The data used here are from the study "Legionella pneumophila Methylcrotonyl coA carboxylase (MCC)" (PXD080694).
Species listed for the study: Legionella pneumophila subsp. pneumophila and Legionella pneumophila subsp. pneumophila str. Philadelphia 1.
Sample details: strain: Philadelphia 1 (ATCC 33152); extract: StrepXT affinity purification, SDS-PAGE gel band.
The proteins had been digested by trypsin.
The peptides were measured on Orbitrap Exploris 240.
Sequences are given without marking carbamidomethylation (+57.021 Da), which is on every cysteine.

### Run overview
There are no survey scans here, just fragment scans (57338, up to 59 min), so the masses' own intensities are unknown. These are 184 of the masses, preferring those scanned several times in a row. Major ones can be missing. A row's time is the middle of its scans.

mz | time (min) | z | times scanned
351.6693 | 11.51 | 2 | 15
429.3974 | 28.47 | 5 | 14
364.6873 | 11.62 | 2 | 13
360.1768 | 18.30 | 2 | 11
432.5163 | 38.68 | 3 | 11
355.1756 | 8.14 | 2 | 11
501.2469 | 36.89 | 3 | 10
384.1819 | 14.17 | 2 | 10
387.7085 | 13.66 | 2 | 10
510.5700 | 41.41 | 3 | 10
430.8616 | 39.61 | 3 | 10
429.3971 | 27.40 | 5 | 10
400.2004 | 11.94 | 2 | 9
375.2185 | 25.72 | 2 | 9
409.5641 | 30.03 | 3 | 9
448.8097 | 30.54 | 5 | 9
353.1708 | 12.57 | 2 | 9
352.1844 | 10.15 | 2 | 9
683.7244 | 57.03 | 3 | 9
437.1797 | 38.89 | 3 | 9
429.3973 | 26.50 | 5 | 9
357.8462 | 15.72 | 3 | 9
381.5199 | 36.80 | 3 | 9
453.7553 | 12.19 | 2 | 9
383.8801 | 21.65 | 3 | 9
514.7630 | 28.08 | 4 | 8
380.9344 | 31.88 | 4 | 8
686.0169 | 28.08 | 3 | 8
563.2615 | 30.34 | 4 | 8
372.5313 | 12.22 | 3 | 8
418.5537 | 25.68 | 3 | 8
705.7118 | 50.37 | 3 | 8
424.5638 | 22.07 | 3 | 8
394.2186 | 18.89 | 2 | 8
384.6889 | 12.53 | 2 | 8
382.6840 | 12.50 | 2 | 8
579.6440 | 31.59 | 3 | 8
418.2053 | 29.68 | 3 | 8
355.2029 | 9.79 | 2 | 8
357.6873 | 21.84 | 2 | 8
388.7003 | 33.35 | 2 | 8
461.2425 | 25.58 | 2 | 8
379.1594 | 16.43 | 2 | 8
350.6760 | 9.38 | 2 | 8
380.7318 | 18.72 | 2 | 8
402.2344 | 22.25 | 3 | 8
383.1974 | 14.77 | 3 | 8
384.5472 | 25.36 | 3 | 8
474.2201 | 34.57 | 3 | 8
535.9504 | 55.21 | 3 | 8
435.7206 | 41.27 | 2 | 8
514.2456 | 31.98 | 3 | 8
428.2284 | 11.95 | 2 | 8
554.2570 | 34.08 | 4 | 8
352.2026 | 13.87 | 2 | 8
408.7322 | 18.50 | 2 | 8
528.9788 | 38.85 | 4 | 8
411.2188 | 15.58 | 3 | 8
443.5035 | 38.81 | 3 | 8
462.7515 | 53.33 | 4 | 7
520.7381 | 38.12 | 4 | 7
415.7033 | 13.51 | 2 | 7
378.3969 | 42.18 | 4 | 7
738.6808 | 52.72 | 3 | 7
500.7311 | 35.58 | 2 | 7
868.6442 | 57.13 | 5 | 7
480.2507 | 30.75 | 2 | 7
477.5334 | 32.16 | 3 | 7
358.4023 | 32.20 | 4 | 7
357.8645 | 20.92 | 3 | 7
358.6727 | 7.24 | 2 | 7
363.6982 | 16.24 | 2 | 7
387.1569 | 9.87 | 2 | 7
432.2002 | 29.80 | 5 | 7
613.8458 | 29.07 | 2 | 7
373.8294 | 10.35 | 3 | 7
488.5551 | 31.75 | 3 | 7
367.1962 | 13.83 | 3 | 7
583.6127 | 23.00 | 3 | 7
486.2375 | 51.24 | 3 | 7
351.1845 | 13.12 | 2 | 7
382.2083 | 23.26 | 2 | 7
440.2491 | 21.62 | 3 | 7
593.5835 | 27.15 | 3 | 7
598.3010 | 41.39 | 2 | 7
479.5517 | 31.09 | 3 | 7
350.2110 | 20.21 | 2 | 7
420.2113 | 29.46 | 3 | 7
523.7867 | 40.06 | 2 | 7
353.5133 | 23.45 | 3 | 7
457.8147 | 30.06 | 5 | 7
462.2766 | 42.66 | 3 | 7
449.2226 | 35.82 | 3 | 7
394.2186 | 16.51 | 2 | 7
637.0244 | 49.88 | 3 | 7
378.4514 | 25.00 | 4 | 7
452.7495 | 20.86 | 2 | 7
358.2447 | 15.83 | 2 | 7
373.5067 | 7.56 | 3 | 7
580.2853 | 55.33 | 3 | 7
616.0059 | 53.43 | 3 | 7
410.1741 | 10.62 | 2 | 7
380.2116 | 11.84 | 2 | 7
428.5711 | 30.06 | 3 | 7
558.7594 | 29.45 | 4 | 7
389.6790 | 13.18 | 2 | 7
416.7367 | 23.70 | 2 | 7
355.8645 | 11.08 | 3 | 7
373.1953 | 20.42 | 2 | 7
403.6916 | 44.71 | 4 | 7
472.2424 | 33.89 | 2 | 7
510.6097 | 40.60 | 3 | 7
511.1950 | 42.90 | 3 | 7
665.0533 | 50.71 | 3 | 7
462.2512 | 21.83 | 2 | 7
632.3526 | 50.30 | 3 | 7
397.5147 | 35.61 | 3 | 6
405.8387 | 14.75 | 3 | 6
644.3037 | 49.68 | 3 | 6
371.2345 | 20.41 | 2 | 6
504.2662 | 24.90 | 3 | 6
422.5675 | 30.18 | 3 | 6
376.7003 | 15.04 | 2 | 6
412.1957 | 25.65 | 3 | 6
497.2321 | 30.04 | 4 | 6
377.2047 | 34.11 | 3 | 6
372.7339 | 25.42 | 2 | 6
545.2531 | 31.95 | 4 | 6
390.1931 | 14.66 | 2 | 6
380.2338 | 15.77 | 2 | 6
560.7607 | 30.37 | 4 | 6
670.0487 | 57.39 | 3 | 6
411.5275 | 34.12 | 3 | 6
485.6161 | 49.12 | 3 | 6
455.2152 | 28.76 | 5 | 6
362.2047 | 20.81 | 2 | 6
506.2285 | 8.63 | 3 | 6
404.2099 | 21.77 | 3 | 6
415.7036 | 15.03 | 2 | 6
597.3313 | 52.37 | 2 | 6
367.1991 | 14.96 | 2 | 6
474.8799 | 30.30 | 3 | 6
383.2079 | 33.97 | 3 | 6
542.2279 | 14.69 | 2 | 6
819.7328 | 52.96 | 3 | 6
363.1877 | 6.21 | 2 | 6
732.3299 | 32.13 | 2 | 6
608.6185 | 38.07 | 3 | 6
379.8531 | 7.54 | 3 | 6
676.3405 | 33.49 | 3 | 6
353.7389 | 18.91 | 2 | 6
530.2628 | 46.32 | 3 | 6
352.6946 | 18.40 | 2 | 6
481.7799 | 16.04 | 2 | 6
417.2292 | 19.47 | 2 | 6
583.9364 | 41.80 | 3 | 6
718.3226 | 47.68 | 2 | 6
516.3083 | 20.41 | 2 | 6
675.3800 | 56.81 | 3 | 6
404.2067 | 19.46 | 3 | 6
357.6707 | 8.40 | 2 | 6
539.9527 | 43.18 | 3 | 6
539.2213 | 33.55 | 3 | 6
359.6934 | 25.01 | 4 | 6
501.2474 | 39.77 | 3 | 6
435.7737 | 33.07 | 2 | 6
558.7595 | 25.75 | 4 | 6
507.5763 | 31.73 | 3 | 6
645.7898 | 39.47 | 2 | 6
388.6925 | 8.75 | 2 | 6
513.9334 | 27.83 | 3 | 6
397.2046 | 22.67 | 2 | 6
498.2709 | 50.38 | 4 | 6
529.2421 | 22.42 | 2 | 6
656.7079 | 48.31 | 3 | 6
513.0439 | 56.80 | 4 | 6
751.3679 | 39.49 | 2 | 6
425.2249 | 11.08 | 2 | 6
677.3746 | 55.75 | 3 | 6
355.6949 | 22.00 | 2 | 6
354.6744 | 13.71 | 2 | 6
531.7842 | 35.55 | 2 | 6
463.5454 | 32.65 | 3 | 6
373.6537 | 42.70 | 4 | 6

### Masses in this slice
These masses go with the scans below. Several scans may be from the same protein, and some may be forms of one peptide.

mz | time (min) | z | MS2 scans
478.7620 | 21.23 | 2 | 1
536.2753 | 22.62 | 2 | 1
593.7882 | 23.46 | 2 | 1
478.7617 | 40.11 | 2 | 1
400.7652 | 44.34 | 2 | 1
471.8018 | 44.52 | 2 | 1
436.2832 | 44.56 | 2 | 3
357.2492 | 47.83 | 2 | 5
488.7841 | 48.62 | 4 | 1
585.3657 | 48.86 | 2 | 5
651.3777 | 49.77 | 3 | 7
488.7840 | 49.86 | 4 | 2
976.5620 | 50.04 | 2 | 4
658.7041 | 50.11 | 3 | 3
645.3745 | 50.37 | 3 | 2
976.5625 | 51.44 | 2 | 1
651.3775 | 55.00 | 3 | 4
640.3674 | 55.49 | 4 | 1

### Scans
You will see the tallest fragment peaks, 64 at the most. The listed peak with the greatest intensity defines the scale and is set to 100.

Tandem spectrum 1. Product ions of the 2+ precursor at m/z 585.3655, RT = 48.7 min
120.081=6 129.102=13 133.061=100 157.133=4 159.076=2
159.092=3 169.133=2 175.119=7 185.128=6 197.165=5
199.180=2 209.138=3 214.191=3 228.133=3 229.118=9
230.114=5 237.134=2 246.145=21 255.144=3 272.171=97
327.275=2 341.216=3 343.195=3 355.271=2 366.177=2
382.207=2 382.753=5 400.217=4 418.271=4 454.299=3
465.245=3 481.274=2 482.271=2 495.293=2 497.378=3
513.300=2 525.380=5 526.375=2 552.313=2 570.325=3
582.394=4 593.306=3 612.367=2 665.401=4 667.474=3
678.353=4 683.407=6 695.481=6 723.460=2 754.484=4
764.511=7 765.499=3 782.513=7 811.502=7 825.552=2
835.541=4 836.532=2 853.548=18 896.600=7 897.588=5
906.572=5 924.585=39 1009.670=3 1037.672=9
Fragment matches:
133.061	y1
157.133	int. AL-CO
159.076	int. SA
185.128	int. AL
214.191	a2
228.133	y2-H2O
229.118	y2-NH3
230.114	int. SAA
246.145	y2
327.275	a3
341.216	int. LGLG
343.195	int. LSAA
355.271	b3
382.753	b8-H2O++
418.271	b9-H2O++
497.378	a5
525.380	b5
570.325	y6-H2O
582.394	b6
695.481	b7
782.513	b8
825.552	a9
835.541	b9-H2O
836.532	b9-NH3
853.548	b9
906.572	b10-H2O
924.585	b10
1009.670	a11
1037.672	b11
Putative peptide: KILGLGLSAALN (confidence 0.99)
Protein: Propionyl CoA carboxylase beta subunit (lpg1827, Q5ZUH1)

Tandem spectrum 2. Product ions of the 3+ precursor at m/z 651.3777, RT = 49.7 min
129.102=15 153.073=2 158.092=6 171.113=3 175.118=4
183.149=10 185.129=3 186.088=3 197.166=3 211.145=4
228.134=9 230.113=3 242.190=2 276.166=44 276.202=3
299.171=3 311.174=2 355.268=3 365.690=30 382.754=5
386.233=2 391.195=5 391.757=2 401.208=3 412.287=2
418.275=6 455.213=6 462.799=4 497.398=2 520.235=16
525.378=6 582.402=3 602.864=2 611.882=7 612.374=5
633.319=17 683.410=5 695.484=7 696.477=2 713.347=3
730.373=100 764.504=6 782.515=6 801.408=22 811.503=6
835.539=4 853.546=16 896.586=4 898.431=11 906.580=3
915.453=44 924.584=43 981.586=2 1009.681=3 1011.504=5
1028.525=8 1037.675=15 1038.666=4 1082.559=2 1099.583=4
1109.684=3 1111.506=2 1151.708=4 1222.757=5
Relative to scan 1, the neutral mass is about 782.39 Da heavier. Recurring here: that scan's b3, b5, b6, b7, b8, b9, b10 and b11. Moved by the same mass: that scan's y1 to 915.453 (y8 here), y2 to 1028.525 (y9 here).
Fragment matches:
158.092	y1-NH3
171.113	int. LG
175.118	y1
183.149	int. PI-CO
185.129	int. AL
186.088	int. NA
211.145	int. PI
228.134	int. LN
230.113	int. SAA
242.190	b2
276.166	y2
299.171	int. ALN
355.268	b3
365.690	y6++
382.754	b8-H2O++
391.195	y3
391.757	b8++
401.208	y7++
412.287	b4
418.275	b9-H2O++
455.213	int. PIED
462.799	b10++
520.235	y4
525.378	b5
582.402	b6
602.864	b13-H2O++
611.882	b13++
633.319	y5
695.484	b7
713.347	y6-NH3
730.373	y6
764.504	b8-H2O
782.515	b8
801.408	y7
835.539	b9-H2O
853.546	b9
896.586	a10
898.431	y8-NH3
906.580	b10-H2O
915.453	y8
924.584	b10
1009.681	a11
1011.504	y9-NH3
1028.525	y9
1037.675	b11
1082.559	y10-NH3
1099.583	y10
1151.708	b12
1222.757	b13
Putative peptide: KILGLGLSAALNAPIEDTR (confidence 0.99)
Protein: Propionyl CoA carboxylase beta subunit (lpg1827, Q5ZUH1)

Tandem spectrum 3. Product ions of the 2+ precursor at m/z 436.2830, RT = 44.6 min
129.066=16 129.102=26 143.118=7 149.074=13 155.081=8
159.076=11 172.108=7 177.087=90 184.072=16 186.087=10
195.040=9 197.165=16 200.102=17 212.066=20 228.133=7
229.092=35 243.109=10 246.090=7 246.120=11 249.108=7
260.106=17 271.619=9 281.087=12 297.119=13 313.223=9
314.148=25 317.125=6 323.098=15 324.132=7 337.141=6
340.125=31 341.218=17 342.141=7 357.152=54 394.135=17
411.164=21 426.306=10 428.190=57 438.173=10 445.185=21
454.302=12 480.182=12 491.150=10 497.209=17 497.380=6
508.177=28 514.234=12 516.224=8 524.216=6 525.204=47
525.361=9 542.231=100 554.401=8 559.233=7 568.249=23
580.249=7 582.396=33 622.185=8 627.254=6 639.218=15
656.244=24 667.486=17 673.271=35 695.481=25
Fragment matches:
159.076	y2-H2O
177.087	y2
554.401	a6
582.396	b6
667.486	a7
695.481	b7
Putative peptide: KILGLGLSA (confidence 0.35); or something unlisted (confidence 0.65)
Protein: Propionyl CoA carboxylase beta subunit (lpg1827, Q5ZUH1), if the peptide is right

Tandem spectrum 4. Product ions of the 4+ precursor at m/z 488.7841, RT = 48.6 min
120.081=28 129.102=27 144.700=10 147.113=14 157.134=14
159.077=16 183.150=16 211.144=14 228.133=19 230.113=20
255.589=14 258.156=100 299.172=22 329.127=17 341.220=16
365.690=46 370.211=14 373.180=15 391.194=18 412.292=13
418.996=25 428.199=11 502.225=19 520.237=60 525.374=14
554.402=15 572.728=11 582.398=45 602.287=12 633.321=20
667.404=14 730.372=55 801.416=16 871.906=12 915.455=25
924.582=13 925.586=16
The same neutral mass as scan 2, in a different charge state. Recurring here: that scan's b10, y3, y4, y5, y6, y6++, y7 and y8.
Fragment matches:
159.077	int. SA
183.150	int. PI-CO
211.144	int. PI
228.133	int. LN
230.113	int. SAA
258.156	y2-H2O
299.172	int. ALN
341.220	int. LGLG
365.690	y6++
370.211	int. AALN
373.180	y3-H2O
391.194	y3
412.292	b4
502.225	y4-H2O
520.237	y4
525.374	b5
554.402	a6
582.398	b6
633.321	y5
730.372	y6
801.416	y7
915.455	y8
924.582	b10
Putative peptide: KILGLGLSAALNAPIEDTR (confidence 0.99)
Protein: Propionyl CoA carboxylase beta subunit (lpg1827, Q5ZUH1)

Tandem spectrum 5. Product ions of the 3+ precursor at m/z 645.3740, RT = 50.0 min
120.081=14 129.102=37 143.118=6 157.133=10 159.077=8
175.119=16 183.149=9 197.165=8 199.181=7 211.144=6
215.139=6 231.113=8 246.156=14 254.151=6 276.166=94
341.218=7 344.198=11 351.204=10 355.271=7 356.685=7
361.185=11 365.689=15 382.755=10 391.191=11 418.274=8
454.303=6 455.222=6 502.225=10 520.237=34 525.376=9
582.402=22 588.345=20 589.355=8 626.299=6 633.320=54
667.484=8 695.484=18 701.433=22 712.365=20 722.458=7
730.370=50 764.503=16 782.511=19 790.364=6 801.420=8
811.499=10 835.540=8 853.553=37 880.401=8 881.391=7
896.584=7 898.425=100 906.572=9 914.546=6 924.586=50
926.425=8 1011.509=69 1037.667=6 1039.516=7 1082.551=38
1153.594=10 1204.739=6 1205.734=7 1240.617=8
Fragment matches: none made
Putative peptide: no peptide assigned

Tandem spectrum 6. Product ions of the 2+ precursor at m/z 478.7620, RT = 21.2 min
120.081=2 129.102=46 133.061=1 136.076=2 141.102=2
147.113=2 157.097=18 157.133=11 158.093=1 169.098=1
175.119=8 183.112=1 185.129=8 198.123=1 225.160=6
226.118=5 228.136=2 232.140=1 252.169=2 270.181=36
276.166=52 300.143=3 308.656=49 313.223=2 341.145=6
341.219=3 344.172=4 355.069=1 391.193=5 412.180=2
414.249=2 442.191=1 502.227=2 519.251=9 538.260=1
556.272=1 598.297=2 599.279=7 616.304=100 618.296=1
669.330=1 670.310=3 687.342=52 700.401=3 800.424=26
Fragment matches:
129.102	a2
141.102	int. AP-CO
157.097	b2
157.133	int. IA-CO
158.093	y1-NH3
169.098	int. AP
175.119	y1
185.129	int. IA
198.123	int. PQ-CO
226.118	int. PQ
252.169	b3-H2O
270.181	b3
276.166	y2
300.143	y5-NH3++
308.656	y5++
313.223	a4
341.145	int. PQD
341.219	b4
344.172	y6++
391.193	y3
412.180	int. APQD
442.191	int. PQDT
502.227	y4-NH3
519.251	y4
598.297	y5-H2O
599.279	y5-NH3
616.304	y5
669.330	y6-H2O
670.310	y6-NH3
687.342	y6
800.424	y7
Putative peptide: GVIAPQDTR (confidence 0.99)
Protein: Propionyl CoA carboxylase beta subunit (lpg1827, Q5ZUH1)

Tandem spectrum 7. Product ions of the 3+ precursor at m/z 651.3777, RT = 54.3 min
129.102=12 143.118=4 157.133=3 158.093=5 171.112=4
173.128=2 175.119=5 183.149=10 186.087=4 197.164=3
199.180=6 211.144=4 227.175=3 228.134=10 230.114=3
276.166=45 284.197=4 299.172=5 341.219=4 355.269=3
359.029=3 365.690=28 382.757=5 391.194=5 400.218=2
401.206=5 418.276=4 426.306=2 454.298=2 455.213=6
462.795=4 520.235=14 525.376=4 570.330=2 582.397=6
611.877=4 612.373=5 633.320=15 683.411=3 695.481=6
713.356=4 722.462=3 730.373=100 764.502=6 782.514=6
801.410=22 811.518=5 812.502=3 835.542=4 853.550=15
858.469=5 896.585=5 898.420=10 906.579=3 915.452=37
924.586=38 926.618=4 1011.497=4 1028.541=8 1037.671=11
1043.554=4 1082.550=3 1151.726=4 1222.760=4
The same precursor as scan 2, but 5 min later. The peaks in common include that scan's y4, y5, y6, y6++, y7, y7++, y8 and y9.
Fragment matches:
143.118	int. LG-CO
158.093	y1-NH3
171.112	int. LG
175.119	y1
183.149	int. PI-CO
186.087	int. NA
199.180	int. IL-CO
211.144	int. PI
227.175	int. IL
228.134	int. LN
230.114	int. SAA
276.166	y2
284.197	int. ILG
299.172	int. ALN
341.219	int. LGLG
355.269	b3
365.690	y6++
382.757	b8-H2O++
391.194	y3
401.206	y7++
418.276	b9-H2O++
455.213	int. PIED
462.795	b10++
520.235	y4
525.376	b5
582.397	b6
611.877	b13++
612.373	b13++ 13C
633.320	y5
695.481	b7
730.373	y6
764.502	b8-H2O
782.514	b8
801.410	y7
835.542	b9-H2O
853.550	b9
898.420	y8-NH3
906.579	b10-H2O
915.452	y8
924.586	b10
1028.541	y9
1037.671	b11
1082.550	y10-NH3
1222.760	b13
Putative peptide: KILGLGLSAALNAPIEDTR (confidence 0.99)
Protein: Propionyl CoA carboxylase beta subunit (lpg1827, Q5ZUH1)

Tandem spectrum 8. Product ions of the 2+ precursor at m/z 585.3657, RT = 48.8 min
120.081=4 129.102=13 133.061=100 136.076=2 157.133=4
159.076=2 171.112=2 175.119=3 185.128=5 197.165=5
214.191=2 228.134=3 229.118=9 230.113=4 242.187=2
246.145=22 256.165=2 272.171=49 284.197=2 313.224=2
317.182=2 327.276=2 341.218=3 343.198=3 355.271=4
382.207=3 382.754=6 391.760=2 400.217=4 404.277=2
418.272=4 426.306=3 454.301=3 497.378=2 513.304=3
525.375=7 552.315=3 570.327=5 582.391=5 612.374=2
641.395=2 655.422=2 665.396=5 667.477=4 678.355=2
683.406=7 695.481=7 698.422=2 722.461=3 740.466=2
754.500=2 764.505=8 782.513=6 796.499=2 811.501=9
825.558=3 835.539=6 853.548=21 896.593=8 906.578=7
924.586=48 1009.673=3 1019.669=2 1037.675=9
Same precursor as scan 1 and at about the same time. Recurring here: scan 1's b6, b7, b8, b9, b10, b11, y1 and y2.
Fragment matches:
133.061	y1
157.133	int. AL-CO
159.076	int. SA
171.112	int. LG
185.128	int. AL
214.191	a2
228.134	y2-H2O
229.118	y2-NH3
230.113	int. SAA
242.187	b2
246.145	y2
256.165	int. AAL
284.197	int. ILG
317.182	y3
327.276	a3
341.218	int. LGLG
343.198	int. LSAA
355.271	b3
382.754	b8-H2O++
391.760	b8++
418.272	b9-H2O++
497.378	a5
525.375	b5
570.327	y6-H2O
582.391	b6
695.481	b7
764.505	b8-H2O
782.513	b8
825.558	a9
835.539	b9-H2O
853.548	b9
896.593	a10
906.578	b10-H2O
924.586	b10
1009.673	a11
1019.669	b11-H2O
1037.675	b11
Putative peptide: KILGLGLSAALN (confidence 0.99)
Protein: Propionyl CoA carboxylase beta subunit (lpg1827, Q5ZUH1)

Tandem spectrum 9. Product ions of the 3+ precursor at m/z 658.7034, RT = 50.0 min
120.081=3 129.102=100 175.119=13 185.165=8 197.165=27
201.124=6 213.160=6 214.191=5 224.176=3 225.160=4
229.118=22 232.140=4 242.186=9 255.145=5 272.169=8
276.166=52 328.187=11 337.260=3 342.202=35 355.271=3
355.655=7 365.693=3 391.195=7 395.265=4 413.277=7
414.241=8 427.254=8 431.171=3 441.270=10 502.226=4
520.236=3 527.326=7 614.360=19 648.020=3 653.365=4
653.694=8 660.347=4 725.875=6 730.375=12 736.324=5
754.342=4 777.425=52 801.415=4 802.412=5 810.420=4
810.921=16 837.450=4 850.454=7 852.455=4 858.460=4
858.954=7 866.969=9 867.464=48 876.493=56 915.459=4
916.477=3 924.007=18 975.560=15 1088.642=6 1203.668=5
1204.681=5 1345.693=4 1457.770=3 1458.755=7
Fragment matches: none made
Putative peptide: not identified

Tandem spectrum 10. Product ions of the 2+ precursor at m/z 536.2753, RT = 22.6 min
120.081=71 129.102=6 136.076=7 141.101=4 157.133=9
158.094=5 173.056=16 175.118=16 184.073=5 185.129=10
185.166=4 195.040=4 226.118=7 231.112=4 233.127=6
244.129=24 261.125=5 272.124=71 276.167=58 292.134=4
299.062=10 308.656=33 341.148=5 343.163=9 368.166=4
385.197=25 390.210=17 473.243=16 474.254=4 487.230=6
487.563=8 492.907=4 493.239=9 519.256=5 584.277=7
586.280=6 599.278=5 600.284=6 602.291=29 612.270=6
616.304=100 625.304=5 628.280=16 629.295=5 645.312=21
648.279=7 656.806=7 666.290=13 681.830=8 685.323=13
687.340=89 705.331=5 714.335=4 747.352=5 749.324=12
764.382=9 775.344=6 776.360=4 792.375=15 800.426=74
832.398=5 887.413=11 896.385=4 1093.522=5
Against scan 6, this peptide measures about 115.03 Da heavier. Shared peaks include that scan's y1, y2, y4, y5, y5++, y6 and y7. Shifted by that mass: scan 6's b2 to 272.124 (b3 here).
Fragment matches:
157.133	int. IA-CO
158.094	y1-NH3
173.056	b2
175.118	y1
185.129	int. IA
226.118	int. PQ
244.129	a3
272.124	b3
276.167	y2
308.656	y5++
519.256	y4
599.278	y5-NH3
616.304	y5
687.340	y6
800.426	y7
Putative peptide: DGVIAPQDTR (confidence 0.99)
Protein: Propionyl CoA carboxylase beta subunit (lpg1827, Q5ZUH1)

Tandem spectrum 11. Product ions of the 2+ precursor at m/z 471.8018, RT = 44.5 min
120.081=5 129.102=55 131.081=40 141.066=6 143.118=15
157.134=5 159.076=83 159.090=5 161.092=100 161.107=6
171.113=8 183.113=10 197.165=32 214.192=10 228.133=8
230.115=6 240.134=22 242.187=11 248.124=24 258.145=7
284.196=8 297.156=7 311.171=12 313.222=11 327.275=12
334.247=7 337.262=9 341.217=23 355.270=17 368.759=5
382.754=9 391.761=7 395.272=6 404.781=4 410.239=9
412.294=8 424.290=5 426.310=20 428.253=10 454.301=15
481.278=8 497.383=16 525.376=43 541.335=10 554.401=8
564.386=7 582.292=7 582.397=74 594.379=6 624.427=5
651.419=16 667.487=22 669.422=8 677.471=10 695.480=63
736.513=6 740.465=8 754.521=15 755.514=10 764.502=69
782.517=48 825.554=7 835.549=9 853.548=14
Compared with scan 1, the neutral mass is about 227.13 Da lighter. The peaks in common include scan 1's b3, b5, b6, b7, b8 and b9.
Fragment matches:
131.081	int. SA-CO
141.066	int. SA-H2O
143.118	int. LG-CO
159.076	int. SA
161.092	y2
171.113	int. LG
214.192	a2
228.133	int. GLG
230.115	y3-H2O
240.134	int. GLS-H2O
242.187	b2
248.124	y3
258.145	int. GLS
284.196	int. ILG
327.275	a3
337.262	b3-H2O
341.217	int. LGLG
355.270	b3
382.754	b8-H2O++
391.761	b8++
395.272	b4-NH3
412.294	b4
497.383	a5
525.376	b5
554.401	a6
564.386	b6-H2O
582.397	b6
667.487	a7
677.471	b7-H2O
695.480	b7
754.521	a8
764.502	b8-H2O
782.517	b8
825.554	a9
835.549	b9-H2O
853.548	b9
Putative peptide: KILGLGLSAA (confidence 0.99)
Protein: Propionyl CoA carboxylase beta subunit (lpg1827, Q5ZUH1)

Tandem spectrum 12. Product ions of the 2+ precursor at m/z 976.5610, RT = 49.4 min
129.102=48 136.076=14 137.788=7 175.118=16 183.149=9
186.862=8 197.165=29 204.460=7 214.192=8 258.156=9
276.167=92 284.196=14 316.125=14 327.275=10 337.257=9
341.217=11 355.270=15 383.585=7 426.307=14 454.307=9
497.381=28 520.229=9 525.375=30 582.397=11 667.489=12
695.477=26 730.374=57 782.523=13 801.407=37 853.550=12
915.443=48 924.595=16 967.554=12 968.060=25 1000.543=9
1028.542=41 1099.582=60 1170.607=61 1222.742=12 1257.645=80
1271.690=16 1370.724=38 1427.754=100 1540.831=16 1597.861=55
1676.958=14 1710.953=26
Same neutral mass as scan 4, at another charge. The peaks in common include that scan's b5, b6, b10, y4, y6, y7 and y8.
Fragment matches:
175.118	y1
214.192	a2
258.156	y2-H2O
276.167	y2
284.196	int. ILG
327.275	a3
337.257	b3-H2O
341.217	int. LGLG
355.270	b3
497.381	a5
520.229	y4
525.375	b5
582.397	b6
667.489	a7
695.477	b7
730.374	y6
782.523	b8
801.407	y7
853.550	b9
915.443	y8
924.595	b10
967.554	parent-H2O++
968.060	parent-NH3++
1028.542	y9
1099.582	y10
1170.607	y11
1222.742	b13
1257.645	y12
1370.724	y13
1427.754	y14
1540.831	y15
1597.861	y16
1676.958	b17
1710.953	y17
Putative peptide: KILGLGLSAALNAPIEDTR (confidence 0.99)
Protein: Propionyl CoA carboxylase beta subunit (lpg1827, Q5ZUH1)

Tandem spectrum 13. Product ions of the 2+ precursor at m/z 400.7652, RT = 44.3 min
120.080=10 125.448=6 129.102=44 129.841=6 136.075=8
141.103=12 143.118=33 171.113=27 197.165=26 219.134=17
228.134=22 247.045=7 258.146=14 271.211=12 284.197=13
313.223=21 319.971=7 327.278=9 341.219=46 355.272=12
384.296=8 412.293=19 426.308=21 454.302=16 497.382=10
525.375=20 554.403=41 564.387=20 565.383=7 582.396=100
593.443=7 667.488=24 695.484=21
Against scan 11, this peptide measures about 142.07 Da lighter. The peaks in common include scan 11's b3, b4, b5, b6 and b7.
Fragment matches:
219.134	y2
228.134	int. GLG
258.146	y3-H2O
284.197	int. ILG
327.278	a3
341.219	int. LGLG
355.272	b3
384.296	a4
412.293	b4
497.382	a5
525.375	b5
554.403	a6
564.387	b6-H2O
582.396	b6
667.488	a7
695.484	b7
Putative peptide: KILGLGLS (confidence 0.98)
Protein: Propionyl CoA carboxylase beta subunit (lpg1827, Q5ZUH1)

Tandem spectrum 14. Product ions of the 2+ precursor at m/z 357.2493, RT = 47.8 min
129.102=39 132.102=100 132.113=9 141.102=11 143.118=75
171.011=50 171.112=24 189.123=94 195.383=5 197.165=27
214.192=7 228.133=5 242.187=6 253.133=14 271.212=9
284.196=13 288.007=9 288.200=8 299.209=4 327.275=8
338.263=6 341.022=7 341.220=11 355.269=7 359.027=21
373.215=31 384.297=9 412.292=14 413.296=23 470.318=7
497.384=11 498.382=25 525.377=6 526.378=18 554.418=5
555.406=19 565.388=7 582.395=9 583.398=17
Compared with scan 13, this peptide measures about 87.03 Da lighter. Shared peaks include that scan's b3, b4, b5 and b6. Shifted by that mass: scan 13's y2 to 132.102 (y1 here).
Fragment matches:
132.102	y1
171.112	y2-H2O
189.123	y2
214.192	a2
228.133	int. GLG
242.187	b2
284.196	y3-H2O
327.275	a3
341.220	y4-H2O
355.269	b3
384.297	a4
412.292	b4
497.384	a5
525.377	b5
582.395	b6
Putative peptide: KILGLGL (confidence 0.95)
Protein: Propionyl CoA carboxylase beta subunit (lpg1827, Q5ZUH1)

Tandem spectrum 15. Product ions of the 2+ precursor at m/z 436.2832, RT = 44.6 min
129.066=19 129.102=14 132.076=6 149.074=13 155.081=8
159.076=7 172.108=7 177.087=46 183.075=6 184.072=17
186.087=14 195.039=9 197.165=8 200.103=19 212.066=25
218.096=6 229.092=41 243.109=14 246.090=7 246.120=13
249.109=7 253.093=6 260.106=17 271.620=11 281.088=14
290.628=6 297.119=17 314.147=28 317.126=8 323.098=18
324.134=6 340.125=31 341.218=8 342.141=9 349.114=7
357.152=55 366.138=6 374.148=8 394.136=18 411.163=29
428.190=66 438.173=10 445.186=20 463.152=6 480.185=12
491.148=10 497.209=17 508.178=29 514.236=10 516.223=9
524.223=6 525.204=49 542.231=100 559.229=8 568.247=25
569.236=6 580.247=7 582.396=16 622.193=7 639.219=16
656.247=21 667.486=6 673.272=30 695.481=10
Fragment matches:
159.076	y2-H2O
177.087	y2
582.396	b6
667.486	a7
695.481	b7
Putative peptide: KILGLGLSA (confidence 0.40); or something unlisted (confidence 0.60)
Protein: Propionyl CoA carboxylase beta subunit (lpg1827, Q5ZUH1), if the peptide is right

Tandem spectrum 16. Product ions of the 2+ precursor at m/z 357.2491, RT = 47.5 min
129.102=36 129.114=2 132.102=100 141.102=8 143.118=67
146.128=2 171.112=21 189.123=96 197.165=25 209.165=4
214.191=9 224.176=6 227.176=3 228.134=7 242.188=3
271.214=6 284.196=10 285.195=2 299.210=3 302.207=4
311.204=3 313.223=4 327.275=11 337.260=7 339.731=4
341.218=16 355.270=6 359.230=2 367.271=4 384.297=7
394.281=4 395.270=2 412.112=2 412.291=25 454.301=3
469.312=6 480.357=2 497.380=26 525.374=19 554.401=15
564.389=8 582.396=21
The same precursor as scan 14 and at about the same time. Shared peaks include that scan's b2, b3, b4, b5, b6, y1 and y2.
Fragment matches:
132.102	y1
171.112	y2-H2O
189.123	y2
214.191	a2
224.176	b2-H2O
227.176	int. IL
228.134	int. GLG
242.188	b2
284.196	y3-H2O
302.207	y3
327.275	a3
337.260	b3-H2O
341.218	y4-H2O
355.270	b3
359.230	y4
384.297	a4
394.281	b4-H2O
412.291	b4
497.380	a5
525.374	b5
554.401	a6
564.389	b6-H2O
582.396	b6
Putative peptide: KILGLGL (confidence 0.98)
Protein: Propionyl CoA carboxylase beta subunit (lpg1827, Q5ZUH1)

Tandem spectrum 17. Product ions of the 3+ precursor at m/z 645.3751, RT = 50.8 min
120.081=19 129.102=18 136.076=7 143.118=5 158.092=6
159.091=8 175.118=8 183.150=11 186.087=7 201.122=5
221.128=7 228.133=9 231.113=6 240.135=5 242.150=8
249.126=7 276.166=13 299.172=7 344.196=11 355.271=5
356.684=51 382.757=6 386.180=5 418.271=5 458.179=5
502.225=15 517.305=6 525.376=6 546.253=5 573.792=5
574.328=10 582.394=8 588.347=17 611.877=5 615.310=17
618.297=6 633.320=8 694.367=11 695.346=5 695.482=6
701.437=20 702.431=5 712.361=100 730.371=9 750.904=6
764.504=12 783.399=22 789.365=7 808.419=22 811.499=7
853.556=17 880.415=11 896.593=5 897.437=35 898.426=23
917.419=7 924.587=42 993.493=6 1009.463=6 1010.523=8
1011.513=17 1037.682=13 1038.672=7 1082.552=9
Against scan 4, this peptide measures about 18.00 Da lighter. Shared peaks include that scan's b5, b6 and b10. Shifted by that mass, divided by the ion's charge: scan 4's y4 to 502.225, y5 to 615.310, y6 to 712.361, y6++ to 356.684, y7 to 783.399.
Fragment matches:
158.092	y1-NH3
175.118	y1
186.087	int. NA
201.122	int. LS
228.133	int. LN
276.166	y2
299.172	int. ALN
355.271	b3
356.684	y6++
382.757	b8-H2O++
418.271	b9-H2O++
502.225	y4
525.376	b5
582.394	b6
611.877	b13++
615.310	y5
695.482	b7
712.361	y6
764.504	b8-H2O
783.399	y7
853.556	b9
880.415	y8-NH3
896.593	a10
897.437	y8
924.587	b10
993.493	y9-NH3
1010.523	y9
1037.682	b11
Putative peptide: KILGLGLSAALNAPIED[Dehydrated]TR (confidence 0.65); or KILGLGLSAALNAPIE[Dehydrated]DTR (confidence 0.25)
The fragments leave the site open.
Protein: Propionyl CoA carboxylase beta subunit (lpg1827, Q5ZUH1)

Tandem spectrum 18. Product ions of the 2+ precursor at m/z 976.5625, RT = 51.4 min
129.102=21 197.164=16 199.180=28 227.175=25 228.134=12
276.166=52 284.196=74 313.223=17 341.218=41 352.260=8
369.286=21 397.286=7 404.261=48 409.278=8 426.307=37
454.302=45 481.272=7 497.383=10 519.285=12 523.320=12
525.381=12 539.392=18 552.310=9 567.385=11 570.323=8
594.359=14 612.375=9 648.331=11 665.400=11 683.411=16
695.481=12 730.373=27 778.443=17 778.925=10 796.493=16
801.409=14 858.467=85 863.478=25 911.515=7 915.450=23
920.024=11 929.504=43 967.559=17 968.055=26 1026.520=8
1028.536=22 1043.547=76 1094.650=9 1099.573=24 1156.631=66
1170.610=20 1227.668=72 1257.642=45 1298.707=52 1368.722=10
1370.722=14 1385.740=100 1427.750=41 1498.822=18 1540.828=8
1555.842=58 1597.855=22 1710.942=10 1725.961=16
Fragment matches: none made
Putative peptide: unidentified

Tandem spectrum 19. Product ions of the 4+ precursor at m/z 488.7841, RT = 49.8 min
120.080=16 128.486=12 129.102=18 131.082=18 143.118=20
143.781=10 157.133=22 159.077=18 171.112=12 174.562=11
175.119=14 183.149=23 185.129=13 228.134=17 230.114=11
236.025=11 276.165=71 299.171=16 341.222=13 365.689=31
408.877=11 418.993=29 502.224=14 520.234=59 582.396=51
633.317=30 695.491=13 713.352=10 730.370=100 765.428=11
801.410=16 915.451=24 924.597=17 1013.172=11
The same precursor as scan 4. Shared peaks include scan 4's b6, b10, y4, y5, y6, y6++, y7 and y8.
Fragment matches:
131.082	int. SA-CO
143.118	int. LG-CO
157.133	int. AL-CO
159.077	int. SA
171.112	int. LG
175.119	y1
185.129	int. AL
228.134	int. LN
230.114	int. SAA
276.165	y2
299.171	int. ALN
365.689	y6++
502.224	y4-H2O
520.234	y4
582.396	b6
633.317	y5
713.352	y6-NH3
730.370	y6
801.410	y7
915.451	y8
924.597	b10
Putative peptide: KILGLGLSAALNAPIEDTR (confidence 0.99)
Protein: Propionyl CoA carboxylase beta subunit (lpg1827, Q5ZUH1)

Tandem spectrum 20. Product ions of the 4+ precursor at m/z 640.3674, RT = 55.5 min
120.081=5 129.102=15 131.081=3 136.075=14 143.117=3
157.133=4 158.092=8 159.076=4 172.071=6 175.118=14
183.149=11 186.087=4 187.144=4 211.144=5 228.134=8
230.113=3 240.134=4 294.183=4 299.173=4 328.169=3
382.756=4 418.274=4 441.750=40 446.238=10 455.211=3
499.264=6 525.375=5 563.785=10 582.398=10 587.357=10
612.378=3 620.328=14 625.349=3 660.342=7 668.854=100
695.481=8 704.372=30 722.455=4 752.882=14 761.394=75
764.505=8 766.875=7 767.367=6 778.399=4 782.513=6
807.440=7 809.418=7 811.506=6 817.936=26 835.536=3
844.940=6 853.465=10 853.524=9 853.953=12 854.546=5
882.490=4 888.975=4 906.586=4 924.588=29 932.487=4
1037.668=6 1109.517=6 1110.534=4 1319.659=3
Against scan 2, the neutral mass is about 606.33 Da heavier. Recurring here: scan 2's b5, b6, b7, b8, b10, b11 and y1. Shifted by that mass, divided by the ion's charge: scan 2's y2 to 882.490 (y7 here), y6++ to 668.854 (y11++ here), y7++ to 704.372 (y12++ here).
Fragment matches:
120.081	imm F
131.081	int. SA-CO
158.092	y1-NH3
159.076	int. SA
175.118	y1
183.149	int. PI-CO
186.087	int. NA
211.144	int. PI
228.134	int. LN
230.113	int. SAA
299.173	int. ALN
382.756	b8-H2O++
418.274	b9-H2O++
441.750	y7++
446.238	y11+++
455.211	int. PIED
499.264	y8++
525.375	b5
563.785	y9++
582.398	b6
620.328	y10++
625.349	y5
660.342	y11-NH3++
668.854	y11++
695.481	b7
704.372	y12++
752.882	y13-NH3++
761.394	y13++
764.505	b8-H2O
782.513	b8
809.418	y14-NH3++
817.936	y14++
835.536	b9-H2O
844.940	y15-NH3++
882.490	y7
888.975	y16++
924.588	b10
932.487	y17++
1037.668	b11
Putative peptide: KILGLGLSAALNAPIEDTRFGVFR (confidence 0.99)
Protein: Propionyl CoA carboxylase beta subunit (lpg1827, Q5ZUH1)

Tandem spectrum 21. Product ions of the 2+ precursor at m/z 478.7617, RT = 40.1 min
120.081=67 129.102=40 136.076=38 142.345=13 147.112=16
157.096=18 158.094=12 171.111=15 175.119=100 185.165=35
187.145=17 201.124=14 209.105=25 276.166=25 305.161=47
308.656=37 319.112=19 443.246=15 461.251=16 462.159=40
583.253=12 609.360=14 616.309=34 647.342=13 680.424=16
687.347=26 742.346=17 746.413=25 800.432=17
The same precursor as scan 6, but 19 min later. The peaks in common include that scan's b2, y1, y2, y5, y5++, y6 and y7.
Fragment matches:
129.102	a2
157.096	b2
158.094	y1-NH3
175.119	y1
276.166	y2
308.656	y5++
616.309	y5
687.347	y6
800.432	y7
Putative peptide: GVIAPQDTR (confidence 0.99)
Protein: Propionyl CoA carboxylase beta subunit (lpg1827, Q5ZUH1)

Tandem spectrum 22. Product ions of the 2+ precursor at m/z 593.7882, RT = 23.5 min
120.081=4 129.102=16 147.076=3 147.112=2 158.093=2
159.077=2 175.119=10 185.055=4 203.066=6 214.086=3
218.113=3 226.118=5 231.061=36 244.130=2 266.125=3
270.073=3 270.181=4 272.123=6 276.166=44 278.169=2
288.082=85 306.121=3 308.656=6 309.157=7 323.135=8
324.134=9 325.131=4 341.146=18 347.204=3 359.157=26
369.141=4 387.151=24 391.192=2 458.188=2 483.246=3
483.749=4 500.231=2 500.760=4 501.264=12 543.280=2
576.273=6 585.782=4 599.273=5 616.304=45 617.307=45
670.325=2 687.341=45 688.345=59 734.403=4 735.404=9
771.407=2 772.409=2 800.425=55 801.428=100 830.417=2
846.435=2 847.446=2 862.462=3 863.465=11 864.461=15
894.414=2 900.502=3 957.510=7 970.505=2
Against scan 10, this peptide measures about 115.03 Da heavier. Shared peaks include that scan's y1, y2, y5, y5++, y6 and y7. Moved by the same mass: that scan's b2 to 288.082 (b3 here), b3 to 387.151 (b4 here).
Fragment matches:
158.093	y1-NH3
175.119	y1
203.066	a2
226.118	int. PQ
231.061	b2
270.073	b3-H2O
270.181	int. GVI
272.123	int. DGV
276.166	y2
288.082	b3
308.656	y5++
341.146	int. PQD
359.157	a4
369.141	b4-H2O
387.151	b4
391.192	y3
500.231	b5
599.273	y5-NH3
616.304	y5
687.341	y6
800.425	y7
Putative peptide: DDGVIAPQDTR (confidence 0.99)
Protein: Propionyl CoA carboxylase beta subunit (lpg1827, Q5ZUH1)

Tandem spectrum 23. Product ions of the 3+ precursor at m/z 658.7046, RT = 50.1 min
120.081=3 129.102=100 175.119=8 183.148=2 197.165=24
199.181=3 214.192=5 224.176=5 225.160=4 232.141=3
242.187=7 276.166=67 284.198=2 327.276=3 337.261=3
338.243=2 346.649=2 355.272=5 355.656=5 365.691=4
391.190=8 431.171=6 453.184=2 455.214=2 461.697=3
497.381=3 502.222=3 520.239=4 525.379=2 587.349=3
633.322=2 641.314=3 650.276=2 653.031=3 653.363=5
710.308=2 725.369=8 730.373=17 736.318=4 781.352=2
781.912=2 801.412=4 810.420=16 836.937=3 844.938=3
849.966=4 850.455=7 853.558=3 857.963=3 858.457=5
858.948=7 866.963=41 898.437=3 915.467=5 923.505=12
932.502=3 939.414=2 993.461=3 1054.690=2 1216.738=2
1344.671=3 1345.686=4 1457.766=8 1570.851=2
Fragment matches: none made
Putative peptide: no reliable match

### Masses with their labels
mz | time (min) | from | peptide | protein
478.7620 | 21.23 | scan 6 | GVIAPQDTR | Propionyl CoA carboxylase beta subunit (Q5ZUH1)
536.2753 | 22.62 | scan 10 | DGVIAPQDTR | Propionyl CoA carboxylase beta subunit (Q5ZUH1)
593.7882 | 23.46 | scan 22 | DDGVIAPQDTR | Propionyl CoA carboxylase beta subunit (Q5ZUH1)
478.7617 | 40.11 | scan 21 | GVIAPQDTR | Propionyl CoA carboxylase beta subunit (Q5ZUH1)
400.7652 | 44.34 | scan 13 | KILGLGLS | Propionyl CoA carboxylase beta subunit (Q5ZUH1)
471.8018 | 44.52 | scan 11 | KILGLGLSAA | Propionyl CoA carboxylase beta subunit (Q5ZUH1)
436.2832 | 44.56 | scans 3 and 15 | KILGLGLSA (only a guess) | Propionyl CoA carboxylase beta subunit (Q5ZUH1), if the peptide is right
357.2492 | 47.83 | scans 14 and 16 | KILGLGL | Propionyl CoA carboxylase beta subunit (Q5ZUH1)
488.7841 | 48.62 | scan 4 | KILGLGLSAALNAPIEDTR | Propionyl CoA carboxylase beta subunit (Q5ZUH1)
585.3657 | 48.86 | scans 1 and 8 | KILGLGLSAALN | Propionyl CoA carboxylase beta subunit (Q5ZUH1)
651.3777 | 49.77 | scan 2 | KILGLGLSAALNAPIEDTR | Propionyl CoA carboxylase beta subunit (Q5ZUH1)
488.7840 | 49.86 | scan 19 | KILGLGLSAALNAPIEDTR | Propionyl CoA carboxylase beta subunit (Q5ZUH1)
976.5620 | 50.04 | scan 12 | KILGLGLSAALNAPIEDTR | Propionyl CoA carboxylase beta subunit (Q5ZUH1)
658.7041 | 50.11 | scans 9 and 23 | not assigned | -
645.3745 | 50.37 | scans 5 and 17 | KILGLGLSAALNAPIED[Dehydrated]TR (site uncertain) | Propionyl CoA carboxylase beta subunit (Q5ZUH1)
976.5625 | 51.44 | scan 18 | not assigned | -
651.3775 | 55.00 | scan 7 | KILGLGLSAALNAPIEDTR | Propionyl CoA carboxylase beta subunit (Q5ZUH1)
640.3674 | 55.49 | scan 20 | KILGLGLSAALNAPIEDTRFGVFR | Propionyl CoA carboxylase beta subunit (Q5ZUH1)

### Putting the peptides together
- Scans 1, 2, 4, 6, 7, 8, 10, 11, 12, 13, 14, 16, 17, 19, 20, 21 and 22: 9 peptides of Propionyl CoA carboxylase beta subunit (lpg1827, Q5ZUH1). These scans cover residues 500-534 of its 535 residues. Scans 3 and 15 may belong here too.